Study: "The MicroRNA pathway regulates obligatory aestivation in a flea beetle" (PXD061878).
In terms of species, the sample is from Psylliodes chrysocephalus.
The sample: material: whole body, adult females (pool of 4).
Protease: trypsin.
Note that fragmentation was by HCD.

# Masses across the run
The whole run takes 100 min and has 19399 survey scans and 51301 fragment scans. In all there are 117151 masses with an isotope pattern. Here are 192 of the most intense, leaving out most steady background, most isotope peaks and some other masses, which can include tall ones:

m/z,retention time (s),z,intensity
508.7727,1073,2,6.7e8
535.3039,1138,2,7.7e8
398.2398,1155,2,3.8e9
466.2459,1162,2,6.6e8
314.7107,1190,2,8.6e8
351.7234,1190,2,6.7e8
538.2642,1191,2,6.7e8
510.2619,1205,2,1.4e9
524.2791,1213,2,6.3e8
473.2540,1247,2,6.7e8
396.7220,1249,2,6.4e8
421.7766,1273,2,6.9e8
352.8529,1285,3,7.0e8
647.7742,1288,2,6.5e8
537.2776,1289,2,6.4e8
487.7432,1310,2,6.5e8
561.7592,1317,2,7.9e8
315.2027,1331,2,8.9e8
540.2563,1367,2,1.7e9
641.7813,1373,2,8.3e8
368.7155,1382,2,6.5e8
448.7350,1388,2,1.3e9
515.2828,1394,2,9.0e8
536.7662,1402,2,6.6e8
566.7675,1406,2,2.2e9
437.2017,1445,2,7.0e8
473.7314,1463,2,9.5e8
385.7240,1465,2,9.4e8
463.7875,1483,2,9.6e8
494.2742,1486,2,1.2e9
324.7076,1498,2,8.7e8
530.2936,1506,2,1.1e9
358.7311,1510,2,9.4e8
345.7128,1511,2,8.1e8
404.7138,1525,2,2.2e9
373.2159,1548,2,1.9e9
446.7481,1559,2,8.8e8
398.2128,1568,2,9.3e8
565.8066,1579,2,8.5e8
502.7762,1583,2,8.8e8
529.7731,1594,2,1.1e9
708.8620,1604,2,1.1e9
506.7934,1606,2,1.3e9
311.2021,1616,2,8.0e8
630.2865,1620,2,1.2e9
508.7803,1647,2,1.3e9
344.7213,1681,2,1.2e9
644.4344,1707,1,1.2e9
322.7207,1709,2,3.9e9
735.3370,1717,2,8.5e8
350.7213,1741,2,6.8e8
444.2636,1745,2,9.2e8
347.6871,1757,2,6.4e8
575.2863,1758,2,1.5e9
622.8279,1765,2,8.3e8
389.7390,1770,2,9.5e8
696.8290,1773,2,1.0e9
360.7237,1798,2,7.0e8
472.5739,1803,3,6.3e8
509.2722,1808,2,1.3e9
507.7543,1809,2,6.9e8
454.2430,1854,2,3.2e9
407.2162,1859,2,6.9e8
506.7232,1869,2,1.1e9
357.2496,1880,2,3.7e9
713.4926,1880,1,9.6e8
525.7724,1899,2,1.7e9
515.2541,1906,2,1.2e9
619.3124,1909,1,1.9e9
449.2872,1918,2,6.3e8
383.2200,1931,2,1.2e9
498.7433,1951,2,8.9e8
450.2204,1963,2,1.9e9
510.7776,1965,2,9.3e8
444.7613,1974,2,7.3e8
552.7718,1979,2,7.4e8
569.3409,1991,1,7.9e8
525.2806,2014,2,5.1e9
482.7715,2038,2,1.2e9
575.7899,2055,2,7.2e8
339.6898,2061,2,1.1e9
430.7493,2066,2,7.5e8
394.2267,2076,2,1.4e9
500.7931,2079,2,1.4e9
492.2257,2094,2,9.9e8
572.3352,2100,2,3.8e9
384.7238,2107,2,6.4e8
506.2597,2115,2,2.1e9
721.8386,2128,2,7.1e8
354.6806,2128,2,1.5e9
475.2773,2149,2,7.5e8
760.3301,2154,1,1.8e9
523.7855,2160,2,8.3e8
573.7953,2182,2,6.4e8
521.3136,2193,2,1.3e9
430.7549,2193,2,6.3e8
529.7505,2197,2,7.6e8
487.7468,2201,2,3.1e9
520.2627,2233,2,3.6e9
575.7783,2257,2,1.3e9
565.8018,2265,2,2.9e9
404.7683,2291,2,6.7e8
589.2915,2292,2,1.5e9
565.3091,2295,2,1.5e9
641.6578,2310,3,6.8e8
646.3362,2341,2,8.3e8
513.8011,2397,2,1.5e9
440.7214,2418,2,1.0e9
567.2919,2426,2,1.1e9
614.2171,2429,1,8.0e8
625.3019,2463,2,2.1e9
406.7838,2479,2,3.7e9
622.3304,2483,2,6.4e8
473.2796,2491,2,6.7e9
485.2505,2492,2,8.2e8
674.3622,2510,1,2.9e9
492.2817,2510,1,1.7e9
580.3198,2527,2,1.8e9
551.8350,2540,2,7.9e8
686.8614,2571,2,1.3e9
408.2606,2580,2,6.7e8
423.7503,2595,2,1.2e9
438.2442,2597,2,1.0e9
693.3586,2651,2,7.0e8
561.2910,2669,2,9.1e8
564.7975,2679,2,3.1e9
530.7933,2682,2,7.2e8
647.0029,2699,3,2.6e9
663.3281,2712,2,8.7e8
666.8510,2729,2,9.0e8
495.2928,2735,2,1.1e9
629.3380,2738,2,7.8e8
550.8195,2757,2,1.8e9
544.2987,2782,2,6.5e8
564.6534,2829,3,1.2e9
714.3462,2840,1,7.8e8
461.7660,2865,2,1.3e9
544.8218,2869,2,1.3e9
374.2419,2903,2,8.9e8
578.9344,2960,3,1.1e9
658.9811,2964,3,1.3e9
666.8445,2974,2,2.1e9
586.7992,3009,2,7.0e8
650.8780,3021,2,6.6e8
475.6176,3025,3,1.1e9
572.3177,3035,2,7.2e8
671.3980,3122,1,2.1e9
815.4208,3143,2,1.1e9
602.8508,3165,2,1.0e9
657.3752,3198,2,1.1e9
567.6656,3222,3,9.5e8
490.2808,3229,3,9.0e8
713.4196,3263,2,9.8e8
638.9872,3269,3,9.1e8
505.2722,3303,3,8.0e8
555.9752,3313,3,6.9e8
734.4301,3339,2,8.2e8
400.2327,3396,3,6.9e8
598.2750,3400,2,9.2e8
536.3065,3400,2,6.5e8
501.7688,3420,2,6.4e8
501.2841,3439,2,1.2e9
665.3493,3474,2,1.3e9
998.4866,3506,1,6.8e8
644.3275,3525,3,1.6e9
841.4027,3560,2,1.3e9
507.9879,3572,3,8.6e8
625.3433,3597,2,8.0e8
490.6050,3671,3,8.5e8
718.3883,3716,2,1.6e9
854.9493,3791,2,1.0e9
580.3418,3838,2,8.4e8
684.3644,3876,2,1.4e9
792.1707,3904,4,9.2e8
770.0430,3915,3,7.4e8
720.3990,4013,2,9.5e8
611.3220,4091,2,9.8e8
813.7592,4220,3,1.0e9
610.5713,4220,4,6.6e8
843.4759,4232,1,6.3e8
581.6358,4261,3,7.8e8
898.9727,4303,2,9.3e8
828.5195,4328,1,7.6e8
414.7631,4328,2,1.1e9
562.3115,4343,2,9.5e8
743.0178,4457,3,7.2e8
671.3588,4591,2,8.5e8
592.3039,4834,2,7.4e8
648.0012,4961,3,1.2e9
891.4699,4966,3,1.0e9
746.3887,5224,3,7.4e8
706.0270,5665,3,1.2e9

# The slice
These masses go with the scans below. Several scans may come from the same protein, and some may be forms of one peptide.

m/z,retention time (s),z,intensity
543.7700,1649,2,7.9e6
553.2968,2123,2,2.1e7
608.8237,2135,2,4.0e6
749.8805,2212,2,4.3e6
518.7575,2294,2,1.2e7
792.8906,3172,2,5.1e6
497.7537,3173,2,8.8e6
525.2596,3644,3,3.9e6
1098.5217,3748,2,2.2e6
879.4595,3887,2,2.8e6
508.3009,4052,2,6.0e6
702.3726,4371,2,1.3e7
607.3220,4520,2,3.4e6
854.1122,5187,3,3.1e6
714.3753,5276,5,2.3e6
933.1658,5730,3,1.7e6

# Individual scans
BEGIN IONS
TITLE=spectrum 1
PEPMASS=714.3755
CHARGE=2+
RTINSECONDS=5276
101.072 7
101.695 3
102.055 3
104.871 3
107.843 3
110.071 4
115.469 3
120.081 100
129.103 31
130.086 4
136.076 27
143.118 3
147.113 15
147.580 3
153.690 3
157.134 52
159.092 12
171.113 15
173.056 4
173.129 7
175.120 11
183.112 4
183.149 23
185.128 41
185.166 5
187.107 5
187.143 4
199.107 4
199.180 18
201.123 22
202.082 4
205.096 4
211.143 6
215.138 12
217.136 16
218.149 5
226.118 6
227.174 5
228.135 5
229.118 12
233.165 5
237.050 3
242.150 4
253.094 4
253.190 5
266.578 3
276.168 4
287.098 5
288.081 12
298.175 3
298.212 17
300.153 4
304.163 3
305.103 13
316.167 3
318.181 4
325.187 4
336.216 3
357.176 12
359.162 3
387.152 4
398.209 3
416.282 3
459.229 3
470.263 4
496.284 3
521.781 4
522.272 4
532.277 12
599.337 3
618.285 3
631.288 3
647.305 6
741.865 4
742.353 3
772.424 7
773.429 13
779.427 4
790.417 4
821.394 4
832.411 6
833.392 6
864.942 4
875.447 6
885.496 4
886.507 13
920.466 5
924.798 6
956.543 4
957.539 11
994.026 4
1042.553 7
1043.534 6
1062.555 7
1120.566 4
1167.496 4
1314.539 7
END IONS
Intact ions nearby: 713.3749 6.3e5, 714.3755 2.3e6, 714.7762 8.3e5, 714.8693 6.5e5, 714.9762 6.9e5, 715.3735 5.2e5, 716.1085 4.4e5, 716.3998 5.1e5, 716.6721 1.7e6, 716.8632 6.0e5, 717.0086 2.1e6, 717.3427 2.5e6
Marked peaks: no ion series assigned
Sequences that fit: no peptide assigned

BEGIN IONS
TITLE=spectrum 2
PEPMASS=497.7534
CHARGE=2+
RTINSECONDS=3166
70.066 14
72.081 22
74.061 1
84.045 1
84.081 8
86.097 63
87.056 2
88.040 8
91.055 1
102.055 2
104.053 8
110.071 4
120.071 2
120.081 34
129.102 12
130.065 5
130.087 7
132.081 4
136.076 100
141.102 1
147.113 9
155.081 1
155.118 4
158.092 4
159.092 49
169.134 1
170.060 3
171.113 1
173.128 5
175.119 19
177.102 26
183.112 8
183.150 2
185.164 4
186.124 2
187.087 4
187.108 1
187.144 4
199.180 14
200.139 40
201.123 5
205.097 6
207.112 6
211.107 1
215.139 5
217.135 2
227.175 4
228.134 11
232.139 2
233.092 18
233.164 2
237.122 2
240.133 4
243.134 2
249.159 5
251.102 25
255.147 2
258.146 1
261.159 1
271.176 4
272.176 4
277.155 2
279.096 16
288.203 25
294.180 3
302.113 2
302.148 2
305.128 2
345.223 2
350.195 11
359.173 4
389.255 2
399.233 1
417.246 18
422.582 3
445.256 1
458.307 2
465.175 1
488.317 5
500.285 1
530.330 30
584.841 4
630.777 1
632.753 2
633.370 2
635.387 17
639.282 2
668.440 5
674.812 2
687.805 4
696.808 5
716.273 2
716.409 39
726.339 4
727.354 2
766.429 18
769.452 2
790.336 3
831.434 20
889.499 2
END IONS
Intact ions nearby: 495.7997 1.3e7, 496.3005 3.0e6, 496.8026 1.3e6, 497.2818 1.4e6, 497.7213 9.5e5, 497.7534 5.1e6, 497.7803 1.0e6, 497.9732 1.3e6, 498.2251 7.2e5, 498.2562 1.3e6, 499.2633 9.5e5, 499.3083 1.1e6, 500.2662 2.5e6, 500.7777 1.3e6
Marked peaks: [(175.119, "y1 +R"), (288.203, "y2 +I"), (417.246, "y3 +E"), (530.330, "y4 +L"), (716.409, "y5 +W"), (831.434, "y6 +D"), (279.096, "b2 +YD"), (465.175, "b3 +W"), (158.092, "y1-NH3"), (271.176, "y2-NH3"), (399.233, "y3-H2O"), (350.195, "y5-NH3^2+"), (251.102, "a2"), (215.139, "int LE-CO"), (243.134, "int LE"), (302.113, "int DW"), (84.045, "imm E-H2O"), (86.097, "imm L/I"), (88.040, "imm D"), (102.055, "imm E"), (136.076, "imm Y"), (159.092, "imm W")]
Sequences that fit: {"YDWLEIR": "near certain"}
Source protein: Cubilin (PSYICH_LOCUS4490, A0A9P0G9V9)
Likely interfering peptide: NLMFVTLR, 2+, precursor 497.28. Ions: b2 228.134, b3 359.173, y4 488.317, y5 635.387, y6 766.429

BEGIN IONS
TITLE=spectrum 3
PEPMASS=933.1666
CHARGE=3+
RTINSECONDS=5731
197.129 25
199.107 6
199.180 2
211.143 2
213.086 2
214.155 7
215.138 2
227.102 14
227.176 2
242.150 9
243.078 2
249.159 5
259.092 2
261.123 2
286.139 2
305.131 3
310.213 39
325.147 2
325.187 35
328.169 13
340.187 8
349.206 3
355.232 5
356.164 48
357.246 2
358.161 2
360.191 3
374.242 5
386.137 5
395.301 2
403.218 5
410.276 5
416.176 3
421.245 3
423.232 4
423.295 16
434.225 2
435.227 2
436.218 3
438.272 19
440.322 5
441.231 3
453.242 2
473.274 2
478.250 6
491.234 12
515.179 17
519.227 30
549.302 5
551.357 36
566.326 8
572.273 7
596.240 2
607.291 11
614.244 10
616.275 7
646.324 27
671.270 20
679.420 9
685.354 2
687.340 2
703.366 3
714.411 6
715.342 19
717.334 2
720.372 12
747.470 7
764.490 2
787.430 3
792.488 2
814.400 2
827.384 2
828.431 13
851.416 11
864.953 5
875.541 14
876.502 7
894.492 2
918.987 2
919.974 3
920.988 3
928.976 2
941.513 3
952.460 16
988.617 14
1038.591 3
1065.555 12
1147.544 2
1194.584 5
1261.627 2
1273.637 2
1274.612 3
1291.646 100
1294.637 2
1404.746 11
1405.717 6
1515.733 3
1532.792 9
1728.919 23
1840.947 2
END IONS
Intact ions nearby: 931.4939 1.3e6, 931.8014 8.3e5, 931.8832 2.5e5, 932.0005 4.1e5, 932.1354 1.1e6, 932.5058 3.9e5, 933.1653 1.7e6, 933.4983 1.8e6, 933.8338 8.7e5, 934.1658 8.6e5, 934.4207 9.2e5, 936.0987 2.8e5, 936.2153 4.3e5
Marked peaks: [(349.206, "y3 +TTK"), (478.250, "y4 +E"), (607.291, "y5 +E"), (720.372, "y6 +I"), (851.416, "y7 +M"), (952.460, "y8 +T"), (1065.555, "y9 +L"), (1194.584, "y10 +E"), (1291.646, "y11 +P"), (646.324, "y11^2+"), (1404.746, "y12 +I"), (1532.792, "y13 +Q"), (1728.919, "y15 +PV"), (864.953, "y15^2+"), (928.976, "y16^2+ +Q"), (243.078, "b2 +[-17.0265]-QM"), (356.164, "b3 +I"), (519.227, "b4 +Y"), (616.275, "b5 +P"), (715.342, "b6 +V"), (828.431, "b7 +I"), (941.513, "b8 +I"), (1273.637, "y11-H2O"), (1274.612, "y11-NH3"), (1515.733, "y13-NH3"), (919.974, "y16-H2O^2+"), (328.169, "a3"), (491.234, "a4"), (197.129, "int PV"), (199.107, "int PE-CO"), (199.180, "int II-CO"), (211.143, "int IP"), (214.155, "int IQ-CO"), (215.138, "int LT"), (227.102, "int PE"), (227.176, "int II"), (242.150, "int IQ"), (259.092, "int EE"), (261.123, "int YP"), (310.213, "int PVI"), (325.187, "int QPV"), (340.187, "int IPE"), (355.232, "int IIQ"), (360.191, "int YPV"), (423.295, "int PVII"), (438.272, "int IQPV"), (441.231, "int PELT"), (453.242, "int QPVQ"), (473.274, "int IYPV"), (551.357, "int PVIIQ"), (572.273, "int PELTM"), (685.354, "int PELTMI")]
Sequences that fit: {"[-17.0265]-QMIYPVIIQPVQIPELTMIEETTK": "near certain"}
Source protein: Xanthine dehydrogenase (PSYICH_LOCUS3169, A0A9P0CF41)

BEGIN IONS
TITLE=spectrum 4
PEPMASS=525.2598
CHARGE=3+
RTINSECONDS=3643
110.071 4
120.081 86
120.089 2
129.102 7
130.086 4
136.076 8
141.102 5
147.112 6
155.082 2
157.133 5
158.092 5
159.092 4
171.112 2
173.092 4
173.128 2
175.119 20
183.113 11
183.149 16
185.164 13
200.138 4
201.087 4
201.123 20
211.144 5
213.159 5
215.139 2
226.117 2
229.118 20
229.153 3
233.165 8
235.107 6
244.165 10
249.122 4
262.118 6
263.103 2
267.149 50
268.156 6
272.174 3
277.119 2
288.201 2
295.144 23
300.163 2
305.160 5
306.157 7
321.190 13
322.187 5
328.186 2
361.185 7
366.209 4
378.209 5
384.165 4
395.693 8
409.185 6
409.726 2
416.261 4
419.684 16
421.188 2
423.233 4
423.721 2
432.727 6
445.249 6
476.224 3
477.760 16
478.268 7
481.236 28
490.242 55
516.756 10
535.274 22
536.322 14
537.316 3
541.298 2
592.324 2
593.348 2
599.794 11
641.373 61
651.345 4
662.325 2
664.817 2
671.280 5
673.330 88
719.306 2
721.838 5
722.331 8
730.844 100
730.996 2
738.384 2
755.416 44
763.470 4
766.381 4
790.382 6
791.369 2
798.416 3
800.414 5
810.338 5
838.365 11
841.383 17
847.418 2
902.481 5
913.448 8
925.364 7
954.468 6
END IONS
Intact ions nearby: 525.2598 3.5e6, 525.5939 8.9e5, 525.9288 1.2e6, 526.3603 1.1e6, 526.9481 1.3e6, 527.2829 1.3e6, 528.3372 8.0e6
Marked peaks: [(175.119, "y1 +R"), (322.187, "y2 +F"), (423.233, "y3 +T"), (536.322, "y4 +L"), (651.345, "y5 +D"), (798.416, "y6 +F"), (477.760, "y7^2+ +R"), (535.274, "y8^2+ +D"), (599.794, "y9^2+ +E"), (673.330, "y10^2+ +F"), (730.844, "y11^2+ +D"), (229.118, "b2 +ID"), (158.092, "y1-NH3"), (305.160, "y2-NH3"), (664.817, "y10-NH3^2+"), (721.838, "y11-H2O^2+"), (722.331, "y11-NH3^2+"), (201.123, "a2"), (215.139, "int LT"), (235.107, "int DF-CO"), (249.122, "int TF"), (263.103, "int DF"), (277.119, "int FE"), (120.081, "imm F")]
Sequences that fit: {"IDFEDRFDLTFR": "near certain"}
Source protein: Cubilin (PSYICH_LOCUS4490, A0A9P0G9V9)

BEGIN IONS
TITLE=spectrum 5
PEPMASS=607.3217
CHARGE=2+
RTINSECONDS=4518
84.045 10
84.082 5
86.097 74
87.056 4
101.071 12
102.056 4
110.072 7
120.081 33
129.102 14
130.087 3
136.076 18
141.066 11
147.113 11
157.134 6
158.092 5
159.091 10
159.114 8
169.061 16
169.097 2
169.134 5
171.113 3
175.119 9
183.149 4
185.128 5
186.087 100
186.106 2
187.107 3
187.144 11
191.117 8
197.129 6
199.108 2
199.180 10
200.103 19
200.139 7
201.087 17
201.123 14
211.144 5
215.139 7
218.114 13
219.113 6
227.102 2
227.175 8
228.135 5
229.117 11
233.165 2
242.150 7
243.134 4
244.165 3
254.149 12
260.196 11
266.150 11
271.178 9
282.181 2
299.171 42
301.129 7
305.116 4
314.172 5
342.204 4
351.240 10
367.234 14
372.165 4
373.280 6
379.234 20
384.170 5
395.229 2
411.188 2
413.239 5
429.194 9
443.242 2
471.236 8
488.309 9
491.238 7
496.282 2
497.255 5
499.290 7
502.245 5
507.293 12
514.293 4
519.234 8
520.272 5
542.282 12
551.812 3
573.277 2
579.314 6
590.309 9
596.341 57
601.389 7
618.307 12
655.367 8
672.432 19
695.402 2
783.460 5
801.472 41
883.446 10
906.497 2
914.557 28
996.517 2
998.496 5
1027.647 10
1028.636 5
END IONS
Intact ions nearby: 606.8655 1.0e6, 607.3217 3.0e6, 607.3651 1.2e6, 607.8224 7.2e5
Marked peaks: [(218.114, "y2 +QA"), (499.290, "y5 +PAI"), (596.341, "y6 +P"), (695.402, "y7 +V"), (219.113, "b2 +AF"), (519.234, "b5 +GGW"), (618.307, "b6 +V"), (883.446, "b9 +PPA"), (996.517, "b10 +I"), (200.103, "y2-H2O"), (201.087, "y2-NH3"), (314.172, "y3-NH3"), (579.314, "y6-NH3"), (191.117, "a2"), (491.238, "a5"), (590.309, "a6"), (266.150, "int PPA"), (282.181, "int PAI"), (301.129, "int GGW"), (379.234, "int PPAI"), (507.293, "int PPAIQ"), (84.045, "imm Q-NH3"), (86.097, "imm L/I"), (101.071, "imm Q"), (120.081, "imm F"), (159.091, "imm W")]
Sequences that fit: {"AFGGWVPPAIQA": "near certain"}
Source protein: Amidase domain-containing protein (PSYICH_LOCUS2241, A0A9P0CDJ4)

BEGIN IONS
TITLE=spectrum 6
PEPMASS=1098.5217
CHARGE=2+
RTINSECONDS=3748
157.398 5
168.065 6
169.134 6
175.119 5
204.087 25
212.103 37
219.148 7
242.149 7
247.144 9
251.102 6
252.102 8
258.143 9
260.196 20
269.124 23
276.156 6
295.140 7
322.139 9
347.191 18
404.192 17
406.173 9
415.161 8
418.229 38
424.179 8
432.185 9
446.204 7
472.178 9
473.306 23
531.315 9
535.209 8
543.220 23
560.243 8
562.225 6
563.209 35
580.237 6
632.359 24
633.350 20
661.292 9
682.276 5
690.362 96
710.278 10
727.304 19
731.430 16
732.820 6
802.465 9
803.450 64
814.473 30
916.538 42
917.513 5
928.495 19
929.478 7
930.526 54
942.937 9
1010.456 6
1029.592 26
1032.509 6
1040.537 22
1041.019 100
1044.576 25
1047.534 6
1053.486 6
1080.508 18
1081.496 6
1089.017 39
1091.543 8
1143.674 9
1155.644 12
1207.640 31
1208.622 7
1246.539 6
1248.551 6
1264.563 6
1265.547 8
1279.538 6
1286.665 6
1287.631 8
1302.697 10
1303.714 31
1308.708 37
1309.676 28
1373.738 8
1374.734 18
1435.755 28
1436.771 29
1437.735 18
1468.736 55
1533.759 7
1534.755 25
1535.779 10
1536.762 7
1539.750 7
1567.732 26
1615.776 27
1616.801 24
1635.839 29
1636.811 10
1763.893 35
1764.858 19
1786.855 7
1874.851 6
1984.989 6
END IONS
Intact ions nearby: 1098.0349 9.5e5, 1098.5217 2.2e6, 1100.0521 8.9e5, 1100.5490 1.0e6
Marked peaks: [(260.196, "y2 +LK"), (473.306, "y5 +GGV"), (633.350, "y6 +C[+57.0215]"), (690.362, "y7 +G"), (803.450, "y8 +L"), (916.538, "y9 +L"), (1044.576, "y10 +Q"), (1207.640, "y11 +Y"), (1308.708, "y12 +T"), (1468.736, "y13 +C[+57.0215]"), (1615.776, "y14 +F"), (1786.855, "y16 +GN"), (322.139, "b3 +TGY"), (580.237, "b6 +SGN"), (727.304, "b7 +F"), (1010.456, "y18-NH3^2+"), (562.225, "b6-H2O"), (563.209, "b6-NH3"), (710.278, "b7-NH3"), (1089.017, "p-H2O^2+"), (406.173, "int SGNF")]
Sequences that fit: {"TGYSGNFC[+57.0215]TYQLLGC[+57.0215]GGVLK selected as M+1": "near certain"}
Source protein: Cubilin (PSYICH_LOCUS4490, A0A9P0G9V9)

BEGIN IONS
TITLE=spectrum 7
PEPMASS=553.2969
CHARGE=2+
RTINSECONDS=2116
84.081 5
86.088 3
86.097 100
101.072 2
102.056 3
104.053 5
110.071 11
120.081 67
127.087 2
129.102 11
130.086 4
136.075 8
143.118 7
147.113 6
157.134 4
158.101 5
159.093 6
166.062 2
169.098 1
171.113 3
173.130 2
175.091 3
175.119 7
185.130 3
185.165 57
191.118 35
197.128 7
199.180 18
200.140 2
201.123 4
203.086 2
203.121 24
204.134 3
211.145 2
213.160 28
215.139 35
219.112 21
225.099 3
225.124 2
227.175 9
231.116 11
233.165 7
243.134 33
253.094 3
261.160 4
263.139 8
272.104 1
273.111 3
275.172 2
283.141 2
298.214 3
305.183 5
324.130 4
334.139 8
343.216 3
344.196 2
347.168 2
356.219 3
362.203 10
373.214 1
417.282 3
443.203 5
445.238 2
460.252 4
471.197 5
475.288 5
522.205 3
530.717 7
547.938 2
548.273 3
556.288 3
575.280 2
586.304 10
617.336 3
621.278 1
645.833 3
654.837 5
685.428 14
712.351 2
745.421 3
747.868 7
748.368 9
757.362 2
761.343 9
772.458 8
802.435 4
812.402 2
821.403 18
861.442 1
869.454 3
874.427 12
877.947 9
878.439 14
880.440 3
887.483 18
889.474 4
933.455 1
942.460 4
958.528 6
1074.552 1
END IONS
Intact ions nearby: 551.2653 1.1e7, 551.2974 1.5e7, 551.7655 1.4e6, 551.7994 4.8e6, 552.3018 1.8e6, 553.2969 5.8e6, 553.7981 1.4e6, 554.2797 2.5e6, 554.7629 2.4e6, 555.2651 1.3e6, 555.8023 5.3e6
Marked peaks: [(147.113, "y1 +K"), (204.134, "y2 +G"), (305.183, "y3 +T"), (362.203, "y4 +G"), (475.288, "y5 +L"), (685.428, "y7 +PL"), (343.216, "y7^2+"), (772.458, "y8 +S"), (887.483, "y9 +D"), (958.528, "y10 +A"), (219.112, "b2 +FA"), (334.139, "b3 +D"), (129.102, "y1-H2O"), (130.086, "y1-NH3"), (344.196, "y4-H2O"), (191.118, "a2"), (84.081, "imm K-NH3"), (86.097, "imm L/I"), (120.081, "imm F")]
Sequences that fit: {"FADSPLLGTGK": "near certain"}
Source protein: Cubilin (PSYICH_LOCUS4490, A0A9P0G9V9)

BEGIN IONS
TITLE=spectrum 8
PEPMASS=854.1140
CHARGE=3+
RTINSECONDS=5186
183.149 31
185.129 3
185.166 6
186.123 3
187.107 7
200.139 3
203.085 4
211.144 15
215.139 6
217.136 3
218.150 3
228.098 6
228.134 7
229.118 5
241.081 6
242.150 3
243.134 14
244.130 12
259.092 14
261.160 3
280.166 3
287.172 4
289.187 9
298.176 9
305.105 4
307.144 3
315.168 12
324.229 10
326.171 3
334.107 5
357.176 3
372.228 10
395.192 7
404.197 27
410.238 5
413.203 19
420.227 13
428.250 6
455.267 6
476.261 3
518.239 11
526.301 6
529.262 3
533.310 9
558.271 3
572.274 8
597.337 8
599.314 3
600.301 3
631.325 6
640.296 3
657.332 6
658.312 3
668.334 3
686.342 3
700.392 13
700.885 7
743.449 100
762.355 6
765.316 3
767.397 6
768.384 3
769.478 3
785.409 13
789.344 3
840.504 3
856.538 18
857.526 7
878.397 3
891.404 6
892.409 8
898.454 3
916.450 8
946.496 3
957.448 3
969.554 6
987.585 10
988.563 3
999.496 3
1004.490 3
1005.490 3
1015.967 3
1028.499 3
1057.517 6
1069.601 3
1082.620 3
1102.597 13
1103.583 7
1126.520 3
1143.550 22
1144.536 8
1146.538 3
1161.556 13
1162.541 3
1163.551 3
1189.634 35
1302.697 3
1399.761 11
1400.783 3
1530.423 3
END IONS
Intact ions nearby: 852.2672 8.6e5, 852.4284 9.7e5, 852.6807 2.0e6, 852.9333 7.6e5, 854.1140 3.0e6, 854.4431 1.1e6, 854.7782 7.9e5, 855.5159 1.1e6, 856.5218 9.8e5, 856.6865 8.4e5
Marked peaks: [(218.150, "y2 +AK"), (289.187, "y3 +A"), (420.227, "y4 +M"), (533.310, "y5 +L"), (743.449, "y7 +PI"), (372.228, "y7^2+"), (856.538, "y8 +I"), (987.585, "y9 +M"), (1102.597, "y10 +D"), (1189.634, "y11 +S"), (1302.697, "y12 +I"), (1399.761, "y13 +P"), (700.392, "y13^2+"), (187.107, "b2 +SV"), (244.130, "b3 +G"), (315.168, "b4 +A"), (428.250, "b5 +L"), (686.342, "b8 +GSN"), (785.409, "b9 +V"), (916.450, "b10 +M"), (1161.556, "b13 +TGS"), (200.139, "y2-H2O"), (410.238, "b5-H2O"), (668.334, "b8-H2O"), (767.397, "b9-H2O"), (768.384, "b9-NH3"), (898.454, "b10-H2O"), (999.496, "b11-H2O"), (1143.550, "b13-H2O"), (1144.536, "b13-NH3"), (287.172, "a4"), (183.149, "int PI-CO"), (185.129, "int AL"), (203.085, "int MA"), (211.144, "int PI"), (228.134, "int VGA"), (242.150, "int GAL"), (280.166, "int SPI-H2O"), (298.176, "int SPI"), (324.229, "int IPI"), (334.107, "int SDM"), (413.203, "int PISD"), (455.267, "int MIPI"), (526.301, "int PILMA")]
Sequences that fit: {"SVGALGSNVMTGSPISDMIPILMAAK": "near certain"}
Source protein: Xanthine dehydrogenase (PSYICH_LOCUS3169, A0A9P0CF41)

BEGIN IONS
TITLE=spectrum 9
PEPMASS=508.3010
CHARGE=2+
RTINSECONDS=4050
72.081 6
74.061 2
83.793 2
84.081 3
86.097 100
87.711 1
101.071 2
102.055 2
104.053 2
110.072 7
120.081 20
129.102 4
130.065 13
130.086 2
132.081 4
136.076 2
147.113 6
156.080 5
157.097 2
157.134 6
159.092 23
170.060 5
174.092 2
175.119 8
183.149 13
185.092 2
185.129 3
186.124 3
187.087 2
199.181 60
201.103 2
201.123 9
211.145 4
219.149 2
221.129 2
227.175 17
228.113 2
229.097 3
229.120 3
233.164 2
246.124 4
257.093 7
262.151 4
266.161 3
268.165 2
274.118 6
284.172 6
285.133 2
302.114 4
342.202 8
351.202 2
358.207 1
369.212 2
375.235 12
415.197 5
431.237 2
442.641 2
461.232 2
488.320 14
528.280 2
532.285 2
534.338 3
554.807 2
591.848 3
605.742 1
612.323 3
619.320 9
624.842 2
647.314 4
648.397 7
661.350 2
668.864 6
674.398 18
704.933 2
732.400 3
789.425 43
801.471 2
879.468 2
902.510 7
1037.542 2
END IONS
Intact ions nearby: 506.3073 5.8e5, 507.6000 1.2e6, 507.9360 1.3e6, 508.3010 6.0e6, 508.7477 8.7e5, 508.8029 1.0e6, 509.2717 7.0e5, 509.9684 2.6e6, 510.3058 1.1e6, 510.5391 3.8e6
Marked peaks: [(175.119, "y1 +R"), (488.320, "y4 +VTI"), (674.398, "y5 +W"), (789.425, "y6 +D"), (902.510, "y7 +L"), (227.175, "b2 +IL"), (342.202, "b3 +D"), (528.280, "b4 +W"), (199.181, "a2"), (201.123, "int VT"), (229.120, "int LD"), (302.114, "int DW"), (415.197, "int LDW"), (72.081, "imm V"), (74.061, "imm T"), (86.097, "imm L/I"), (159.092, "imm W")]
Sequences that fit: {"ILDWVTIR": "near certain"}
Source protein: Chitinase (PSYICH_LOCUS2343, A0A9P0G9K2)
Likely interfering peptide: WSPLGTFLSTFHK, 3+, precursor 507.60. Ions: y1 147.113, b2 274.118, y2 284.172, y3 431.237, y4 532.285, y5 619.320, y6 732.400, y7 879.468, y9 1037.542

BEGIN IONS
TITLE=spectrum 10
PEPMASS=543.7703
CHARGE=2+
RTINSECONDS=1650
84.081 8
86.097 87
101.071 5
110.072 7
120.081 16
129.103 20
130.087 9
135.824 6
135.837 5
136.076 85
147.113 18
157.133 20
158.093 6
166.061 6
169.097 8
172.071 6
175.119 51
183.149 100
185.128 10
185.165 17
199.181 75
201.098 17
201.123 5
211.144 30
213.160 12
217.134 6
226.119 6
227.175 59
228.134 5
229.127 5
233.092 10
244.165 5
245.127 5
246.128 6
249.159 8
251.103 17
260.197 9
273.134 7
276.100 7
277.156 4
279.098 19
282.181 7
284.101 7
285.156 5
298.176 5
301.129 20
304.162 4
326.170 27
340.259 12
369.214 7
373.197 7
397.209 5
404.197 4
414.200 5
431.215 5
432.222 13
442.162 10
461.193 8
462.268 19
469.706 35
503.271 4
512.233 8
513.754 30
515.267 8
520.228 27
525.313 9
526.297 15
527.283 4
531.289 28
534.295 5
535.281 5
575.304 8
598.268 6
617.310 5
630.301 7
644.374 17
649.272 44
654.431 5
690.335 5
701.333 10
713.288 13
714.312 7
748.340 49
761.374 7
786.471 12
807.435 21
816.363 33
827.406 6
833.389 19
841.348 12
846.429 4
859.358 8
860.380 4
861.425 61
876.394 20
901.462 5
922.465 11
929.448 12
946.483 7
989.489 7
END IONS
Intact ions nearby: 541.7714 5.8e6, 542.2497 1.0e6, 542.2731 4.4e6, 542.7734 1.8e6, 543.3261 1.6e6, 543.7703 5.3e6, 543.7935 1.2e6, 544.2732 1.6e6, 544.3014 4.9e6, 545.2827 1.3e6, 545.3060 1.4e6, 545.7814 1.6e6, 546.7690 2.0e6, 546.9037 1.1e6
Marked peaks: [(175.119, "y1 +R"), (304.162, "y2 +E"), (432.222, "y3 +Q"), (531.289, "y4 +V"), (644.374, "y5 +L"), (807.435, "y6 +Y"), (922.465, "y7 +D"), (279.098, "b2 +YD"), (442.162, "b3 +Y"), (158.093, "y1-NH3"), (251.103, "a2"), (86.097, "imm L/I"), (101.071, "imm Q"), (136.076, "imm Y")]
Sequences that fit: {"YDYLVQER selected as M+1": "near certain"}
Source protein: Amidase domain-containing protein (PSYICH_LOCUS2241, A0A9P0CDJ4)

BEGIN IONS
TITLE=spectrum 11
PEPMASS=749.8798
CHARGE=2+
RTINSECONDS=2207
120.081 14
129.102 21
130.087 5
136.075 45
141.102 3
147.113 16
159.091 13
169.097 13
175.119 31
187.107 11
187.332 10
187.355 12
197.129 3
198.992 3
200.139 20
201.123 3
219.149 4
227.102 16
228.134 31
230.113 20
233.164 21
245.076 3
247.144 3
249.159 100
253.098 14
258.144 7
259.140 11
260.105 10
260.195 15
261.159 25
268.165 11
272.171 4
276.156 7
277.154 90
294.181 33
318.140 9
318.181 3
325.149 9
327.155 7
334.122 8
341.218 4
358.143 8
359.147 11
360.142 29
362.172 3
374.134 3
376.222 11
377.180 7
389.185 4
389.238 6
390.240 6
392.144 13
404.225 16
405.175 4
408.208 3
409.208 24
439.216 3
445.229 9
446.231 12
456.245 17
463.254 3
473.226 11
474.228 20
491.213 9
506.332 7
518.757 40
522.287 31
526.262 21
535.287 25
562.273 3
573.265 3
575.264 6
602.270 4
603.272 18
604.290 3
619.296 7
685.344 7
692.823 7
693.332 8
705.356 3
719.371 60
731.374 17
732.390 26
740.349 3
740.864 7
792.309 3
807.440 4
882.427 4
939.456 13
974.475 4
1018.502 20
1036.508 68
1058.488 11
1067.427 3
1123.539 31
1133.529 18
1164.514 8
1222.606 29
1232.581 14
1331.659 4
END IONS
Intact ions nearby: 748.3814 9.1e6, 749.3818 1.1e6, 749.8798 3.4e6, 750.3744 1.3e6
Marked peaks: [(147.113, "y1 +K"), (535.287, "y4 +PYQ"), (719.371, "y6 +PS"), (882.427, "y7 +Y"), (939.456, "y8 +G"), (1036.508, "y9 +P"), (518.757, "y9^2+"), (1123.539, "y10 +S"), (562.273, "y10^2+"), (1222.606, "y11 +V"), (277.154, "b2 +YI"), (376.222, "b3 +V"), (463.254, "b4 +S"), (129.102, "y1-H2O"), (130.087, "y1-NH3"), (258.144, "y2-NH3"), (1018.502, "y9-H2O"), (259.140, "b2-H2O"), (249.159, "a2"), (169.097, "int VS-H2O"), (187.107, "int VS"), (405.175, "int SPGY"), (573.265, "int PSPYQ"), (136.075, "imm Y")]
Sequences that fit: {"YIVSPGYPSPYQK": "near certain"}
Source protein: Cubilin (PSYICH_LOCUS4490, A0A9P0G9V9)

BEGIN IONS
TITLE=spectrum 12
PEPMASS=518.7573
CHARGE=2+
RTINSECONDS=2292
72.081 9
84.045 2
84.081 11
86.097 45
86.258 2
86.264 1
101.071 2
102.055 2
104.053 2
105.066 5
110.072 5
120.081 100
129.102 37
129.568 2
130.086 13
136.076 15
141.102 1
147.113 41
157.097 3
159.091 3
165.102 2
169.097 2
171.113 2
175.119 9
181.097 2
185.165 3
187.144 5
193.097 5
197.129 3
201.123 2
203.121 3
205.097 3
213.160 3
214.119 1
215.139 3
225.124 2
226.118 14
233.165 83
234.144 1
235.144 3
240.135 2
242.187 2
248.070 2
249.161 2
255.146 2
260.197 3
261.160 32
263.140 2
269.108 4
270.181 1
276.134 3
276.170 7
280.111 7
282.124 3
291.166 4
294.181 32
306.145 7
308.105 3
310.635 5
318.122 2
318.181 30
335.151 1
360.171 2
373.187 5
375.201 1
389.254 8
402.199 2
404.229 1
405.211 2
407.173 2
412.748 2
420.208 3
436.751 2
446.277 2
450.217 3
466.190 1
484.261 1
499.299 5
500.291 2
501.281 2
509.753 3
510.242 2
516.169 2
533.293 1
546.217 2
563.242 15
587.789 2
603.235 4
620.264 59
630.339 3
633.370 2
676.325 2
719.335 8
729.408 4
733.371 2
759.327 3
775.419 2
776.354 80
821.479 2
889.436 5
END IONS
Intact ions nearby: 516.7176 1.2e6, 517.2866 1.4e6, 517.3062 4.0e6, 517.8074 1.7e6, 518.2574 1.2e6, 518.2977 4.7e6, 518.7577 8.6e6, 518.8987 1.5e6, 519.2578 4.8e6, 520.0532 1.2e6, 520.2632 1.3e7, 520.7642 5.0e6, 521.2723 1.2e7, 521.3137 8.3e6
Marked peaks: [(175.119, "y1 +R"), (335.151, "y2 +C[+57.0215]"), (466.190, "y3 +M"), (563.242, "y4 +P"), (282.124, "y4^2+"), (620.264, "y5 +G"), (310.635, "y5^2+"), (719.335, "y6 +V"), (360.171, "y6^2+"), (776.354, "y7 +G"), (889.436, "y8 +L"), (261.160, "b2 +FL"), (318.181, "b3 +G"), (318.122, "y2-NH3"), (546.217, "y4-NH3"), (603.235, "y5-NH3"), (759.327, "y7-NH3"), (233.165, "a2"), (509.753, "p-H2O^2+"), (510.242, "p-NH3^2+"), (129.102, "int GV-CO"), (157.097, "int GV"), (171.113, "int LG"), (214.119, "int GVG"), (270.181, "int LGV"), (72.081, "imm V"), (86.097, "imm L/I"), (104.053, "imm M"), (120.081, "imm F")]
Sequences that fit: {"FLGVGPMC[+57.0215]R": "near certain"}
Source protein: Amidase domain-containing protein (PSYICH_LOCUS2241, A0A9P0CDJ4)

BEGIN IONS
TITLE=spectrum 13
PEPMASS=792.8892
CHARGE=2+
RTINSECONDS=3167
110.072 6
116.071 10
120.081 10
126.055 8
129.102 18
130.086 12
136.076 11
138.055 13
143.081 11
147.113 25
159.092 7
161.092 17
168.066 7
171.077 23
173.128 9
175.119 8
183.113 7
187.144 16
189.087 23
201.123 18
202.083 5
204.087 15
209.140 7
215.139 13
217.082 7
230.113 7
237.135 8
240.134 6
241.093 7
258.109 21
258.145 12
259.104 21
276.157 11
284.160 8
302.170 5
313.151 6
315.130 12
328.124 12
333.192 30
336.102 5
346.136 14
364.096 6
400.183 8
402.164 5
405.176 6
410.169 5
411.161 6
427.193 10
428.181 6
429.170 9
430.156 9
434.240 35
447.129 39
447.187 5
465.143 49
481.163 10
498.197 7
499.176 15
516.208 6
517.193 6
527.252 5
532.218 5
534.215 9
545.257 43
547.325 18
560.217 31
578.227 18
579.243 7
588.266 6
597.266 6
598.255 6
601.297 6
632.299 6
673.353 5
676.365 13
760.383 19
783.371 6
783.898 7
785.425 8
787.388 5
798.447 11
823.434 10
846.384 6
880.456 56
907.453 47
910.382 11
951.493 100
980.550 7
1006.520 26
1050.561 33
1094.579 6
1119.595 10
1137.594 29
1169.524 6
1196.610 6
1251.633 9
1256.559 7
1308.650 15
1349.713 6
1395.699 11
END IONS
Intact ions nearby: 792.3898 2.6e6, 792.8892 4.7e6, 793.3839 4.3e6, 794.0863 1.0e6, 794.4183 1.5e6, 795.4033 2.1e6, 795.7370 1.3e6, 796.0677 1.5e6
Marked peaks: [(147.113, "y1 +K"), (333.192, "y2 +W"), (434.240, "y3 +T"), (547.325, "y4 +L"), (676.365, "y5 +E"), (823.434, "y6 +F"), (880.456, "y7 +G"), (951.493, "y8 +A"), (1050.561, "y9 +V"), (1137.594, "y10 +S"), (1251.633, "y11 +N"), (1308.650, "y12 +G"), (1395.699, "y13 +S"), (189.087, "b2 +ST"), (447.187, "b5 +SGN"), (534.215, "b6 +S"), (129.102, "y1-H2O"), (130.086, "y1-NH3"), (171.077, "b2-H2O"), (258.109, "b3-H2O"), (315.130, "b4-H2O"), (429.170, "b5-H2O"), (430.156, "b5-NH3"), (516.208, "b6-H2O"), (517.193, "b6-NH3"), (161.092, "a2"), (187.144, "int LT-CO"), (202.083, "int NS"), (215.139, "int LT"), (240.134, "int SVA-H2O"), (241.093, "int SGN-H2O"), (258.145, "int SVA"), (259.104, "int SGN"), (346.136, "int SGNS"), (405.176, "int AGFE"), (120.081, "imm F"), (159.092, "imm W")]
Sequences that fit: {"STSGNSVAGFELTWK selected as M+1": "near certain"}
Source protein: Cubilin (PSYICH_LOCUS4490, A0A9P0G9V9)

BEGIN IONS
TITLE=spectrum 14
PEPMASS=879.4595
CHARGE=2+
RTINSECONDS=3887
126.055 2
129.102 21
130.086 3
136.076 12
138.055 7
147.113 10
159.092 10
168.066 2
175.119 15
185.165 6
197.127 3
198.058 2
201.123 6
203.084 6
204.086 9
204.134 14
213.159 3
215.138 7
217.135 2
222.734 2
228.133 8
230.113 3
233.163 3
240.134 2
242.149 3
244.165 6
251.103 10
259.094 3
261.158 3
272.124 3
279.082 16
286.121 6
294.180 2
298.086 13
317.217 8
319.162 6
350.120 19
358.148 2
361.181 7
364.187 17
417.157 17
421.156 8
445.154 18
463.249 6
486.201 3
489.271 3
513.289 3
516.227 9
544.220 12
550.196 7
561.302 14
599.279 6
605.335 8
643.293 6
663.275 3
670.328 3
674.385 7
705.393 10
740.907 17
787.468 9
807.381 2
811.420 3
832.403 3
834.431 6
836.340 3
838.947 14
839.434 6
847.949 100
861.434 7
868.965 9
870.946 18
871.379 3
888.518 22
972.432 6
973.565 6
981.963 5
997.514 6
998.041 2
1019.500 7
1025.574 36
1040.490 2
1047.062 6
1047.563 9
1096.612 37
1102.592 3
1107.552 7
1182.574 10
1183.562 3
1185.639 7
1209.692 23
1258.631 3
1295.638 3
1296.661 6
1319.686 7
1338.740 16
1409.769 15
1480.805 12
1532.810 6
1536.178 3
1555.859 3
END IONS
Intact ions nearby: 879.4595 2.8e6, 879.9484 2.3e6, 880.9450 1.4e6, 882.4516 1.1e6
Marked peaks: [(147.113, "y1 +K"), (244.165, "y2 +P"), (605.335, "y5 +PTY"), (1019.500, "y9"), (1182.574, "y10 +Y"), (1295.638, "y11 +I"), (251.103, "b2 +SY"), (364.187, "b3 +L"), (463.249, "b4 +V"), (1040.490, "b9"), (129.102, "y1-H2O"), (130.086, "y1-NH3"), (870.946, "p-NH3^2+"), (136.076, "imm Y")]
Sequences that fit: {"SYLVIYN[+0.9840]GELPTYPK": "likely"}
Source protein: Cubilin (PSYICH_LOCUS4490, A0A9P0G9V9), if the peptide is right

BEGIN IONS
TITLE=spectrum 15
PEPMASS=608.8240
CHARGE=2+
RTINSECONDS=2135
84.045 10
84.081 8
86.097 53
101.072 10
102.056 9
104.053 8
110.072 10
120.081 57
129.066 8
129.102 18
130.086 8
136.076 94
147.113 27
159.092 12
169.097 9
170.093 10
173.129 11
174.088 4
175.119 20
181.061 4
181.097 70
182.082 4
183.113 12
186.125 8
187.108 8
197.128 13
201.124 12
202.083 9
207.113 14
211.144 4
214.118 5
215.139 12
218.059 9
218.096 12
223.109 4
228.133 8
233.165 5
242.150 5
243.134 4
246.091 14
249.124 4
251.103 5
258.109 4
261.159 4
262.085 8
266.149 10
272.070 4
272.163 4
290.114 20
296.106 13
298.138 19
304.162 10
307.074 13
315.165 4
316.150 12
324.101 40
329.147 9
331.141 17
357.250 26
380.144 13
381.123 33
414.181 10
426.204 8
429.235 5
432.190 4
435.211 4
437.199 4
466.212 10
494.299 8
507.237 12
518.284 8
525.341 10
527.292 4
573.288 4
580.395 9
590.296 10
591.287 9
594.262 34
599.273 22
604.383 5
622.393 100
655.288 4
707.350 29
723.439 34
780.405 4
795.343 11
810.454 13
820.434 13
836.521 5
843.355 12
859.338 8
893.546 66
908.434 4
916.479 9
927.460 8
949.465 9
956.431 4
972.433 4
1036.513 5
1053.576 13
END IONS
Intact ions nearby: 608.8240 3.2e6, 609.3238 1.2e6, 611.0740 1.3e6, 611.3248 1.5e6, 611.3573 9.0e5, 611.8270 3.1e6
Marked peaks: [(147.113, "y1 +K"), (357.250, "y3 +PI"), (525.341, "y5 +PA"), (622.393, "y6 +P"), (723.439, "y7 +T"), (836.521, "y8 +L"), (893.546, "y9 +G"), (1053.576, "y10 +C[+57.0215]"), (527.292, "y10^2+"), (324.101, "b2 +YC[+57.0215]"), (381.123, "b3 +G"), (129.102, "y1-H2O"), (130.086, "y1-NH3"), (518.284, "y10-H2O^2+"), (296.106, "a2"), (266.149, "int PPA"), (272.163, "int GLT"), (331.141, "int C[+57.0215]GL"), (432.190, "int C[+57.0215]GLT"), (84.081, "imm K-NH3"), (86.097, "imm L/I"), (136.076, "imm Y")]
Sequences that fit: {"YC[+57.0215]GLTPPAPIK": "near certain"}
Source protein: Cubilin (PSYICH_LOCUS4490, A0A9P0G9V9)

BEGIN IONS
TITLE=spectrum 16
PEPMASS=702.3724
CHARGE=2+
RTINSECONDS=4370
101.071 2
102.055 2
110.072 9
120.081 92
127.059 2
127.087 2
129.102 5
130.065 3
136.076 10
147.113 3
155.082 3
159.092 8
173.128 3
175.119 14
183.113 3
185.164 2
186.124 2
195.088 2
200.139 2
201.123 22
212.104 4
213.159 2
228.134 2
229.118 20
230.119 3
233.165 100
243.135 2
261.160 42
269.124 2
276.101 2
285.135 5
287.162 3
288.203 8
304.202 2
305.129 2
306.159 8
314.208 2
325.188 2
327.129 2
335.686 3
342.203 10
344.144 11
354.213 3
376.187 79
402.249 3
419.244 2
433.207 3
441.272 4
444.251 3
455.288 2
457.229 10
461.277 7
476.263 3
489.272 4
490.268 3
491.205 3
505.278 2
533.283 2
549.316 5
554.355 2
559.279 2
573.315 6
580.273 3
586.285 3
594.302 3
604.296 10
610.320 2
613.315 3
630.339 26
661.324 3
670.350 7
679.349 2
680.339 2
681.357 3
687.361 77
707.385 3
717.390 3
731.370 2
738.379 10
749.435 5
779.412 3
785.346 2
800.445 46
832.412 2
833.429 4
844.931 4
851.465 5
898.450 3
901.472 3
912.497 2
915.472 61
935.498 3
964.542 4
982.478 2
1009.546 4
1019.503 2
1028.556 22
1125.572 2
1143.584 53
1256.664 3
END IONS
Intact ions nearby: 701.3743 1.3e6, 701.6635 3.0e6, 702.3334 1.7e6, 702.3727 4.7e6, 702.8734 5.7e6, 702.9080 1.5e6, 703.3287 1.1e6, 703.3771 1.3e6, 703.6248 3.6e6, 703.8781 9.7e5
Marked peaks: [(175.119, "y1 +R"), (306.159, "y2 +M"), (419.244, "y3 +I"), (533.283, "y4 +N"), (630.339, "y5 +P"), (687.361, "y6 +G"), (800.445, "y7 +L"), (915.472, "y8 +D"), (1028.556, "y9 +I"), (1143.584, "y10 +D"), (1256.664, "y11 +L"), (261.160, "b2 +FL"), (376.187, "b3 +D"), (489.272, "b4 +I"), (604.296, "b5 +D"), (613.315, "y5-NH3"), (898.450, "y8-NH3"), (1125.572, "y10-H2O"), (586.285, "b5-H2O"), (233.165, "a2"), (461.277, "a4"), (127.087, "int GP-CO"), (155.082, "int GP"), (200.139, "int NI-CO"), (201.123, "int LD-CO"), (212.104, "int PN"), (228.134, "int NI"), (229.118, "int LD"), (269.124, "int GPN"), (325.188, "int PNI"), (342.203, "int LDI"), (344.144, "int DID"), (457.229, "int LDID"), (120.081, "imm F")]
Sequences that fit: {"FLDIDLGPNIMR": "near certain"}
Source protein: Cubilin (PSYICH_LOCUS4490, A0A9P0G9V9)

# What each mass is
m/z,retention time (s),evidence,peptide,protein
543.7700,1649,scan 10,YDYLVQER selected as M+1,Amidase domain-containing protein (A0A9P0CDJ4)
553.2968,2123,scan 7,FADSPLLGTGK,Cubilin (A0A9P0G9V9)
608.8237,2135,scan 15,YC[+57.0215]GLTPPAPIK,Cubilin (A0A9P0G9V9)
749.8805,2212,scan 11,YIVSPGYPSPYQK,Cubilin (A0A9P0G9V9)
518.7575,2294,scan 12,FLGVGPMC[+57.0215]R,Amidase domain-containing protein (A0A9P0CDJ4)
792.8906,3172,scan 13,STSGNSVAGFELTWK selected as M+1,Cubilin (A0A9P0G9V9)
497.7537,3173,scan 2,YDWLEIR,Cubilin (A0A9P0G9V9)
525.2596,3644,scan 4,IDFEDRFDLTFR,Cubilin (A0A9P0G9V9)
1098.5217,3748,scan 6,TGYSGNFC[+57.0215]TYQLLGC[+57.0215]GGVLK selected as M+1,Cubilin (A0A9P0G9V9)
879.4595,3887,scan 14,SYLVIYN[+0.9840]GELPTYPK (uncertain),"Cubilin (A0A9P0G9V9), if the peptide is right"
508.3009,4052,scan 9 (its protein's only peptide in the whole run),ILDWVTIR,Chitinase (A0A9P0G9K2) (rests on one peptide)
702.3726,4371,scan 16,FLDIDLGPNIMR,Cubilin (A0A9P0G9V9)
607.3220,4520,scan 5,AFGGWVPPAIQA,Amidase domain-containing protein (A0A9P0CDJ4)
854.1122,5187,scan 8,SVGALGSNVMTGSPISDMIPILMAAK,Xanthine dehydrogenase (A0A9P0CF41)
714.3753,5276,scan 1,unlabelled,-
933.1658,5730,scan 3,[-17.0265]-QMIYPVIIQPVQIPELTMIEETTK,Xanthine dehydrogenase (A0A9P0CF41)

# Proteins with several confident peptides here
- Scans 2, 4, 6, 7, 11, 13, 15 and 16: 8 peptides of Cubilin (PSYICH_LOCUS4490, A0A9P0G9V9). These scans cover residues 477-496, 591-605, 1150-1156, 1986-1996, 2235-2245, 2330-2341, 2560-2571 and 3000-3012 of its 3737 residues. Scan 14 may belong here too.
- Scans 3 and 8: 2 peptides of Xanthine dehydrogenase (PSYICH_LOCUS3169, A0A9P0CF41). These scans cover residues 293-316 and 365-390 of its 1349 residues.
- Scans 5, 10 and 12: 3 peptides of Amidase domain-containing protein (PSYICH_LOCUS2241, A0A9P0CDJ4). These scans cover residues 267-275, 422-429 and 519-530 of its 530 residues.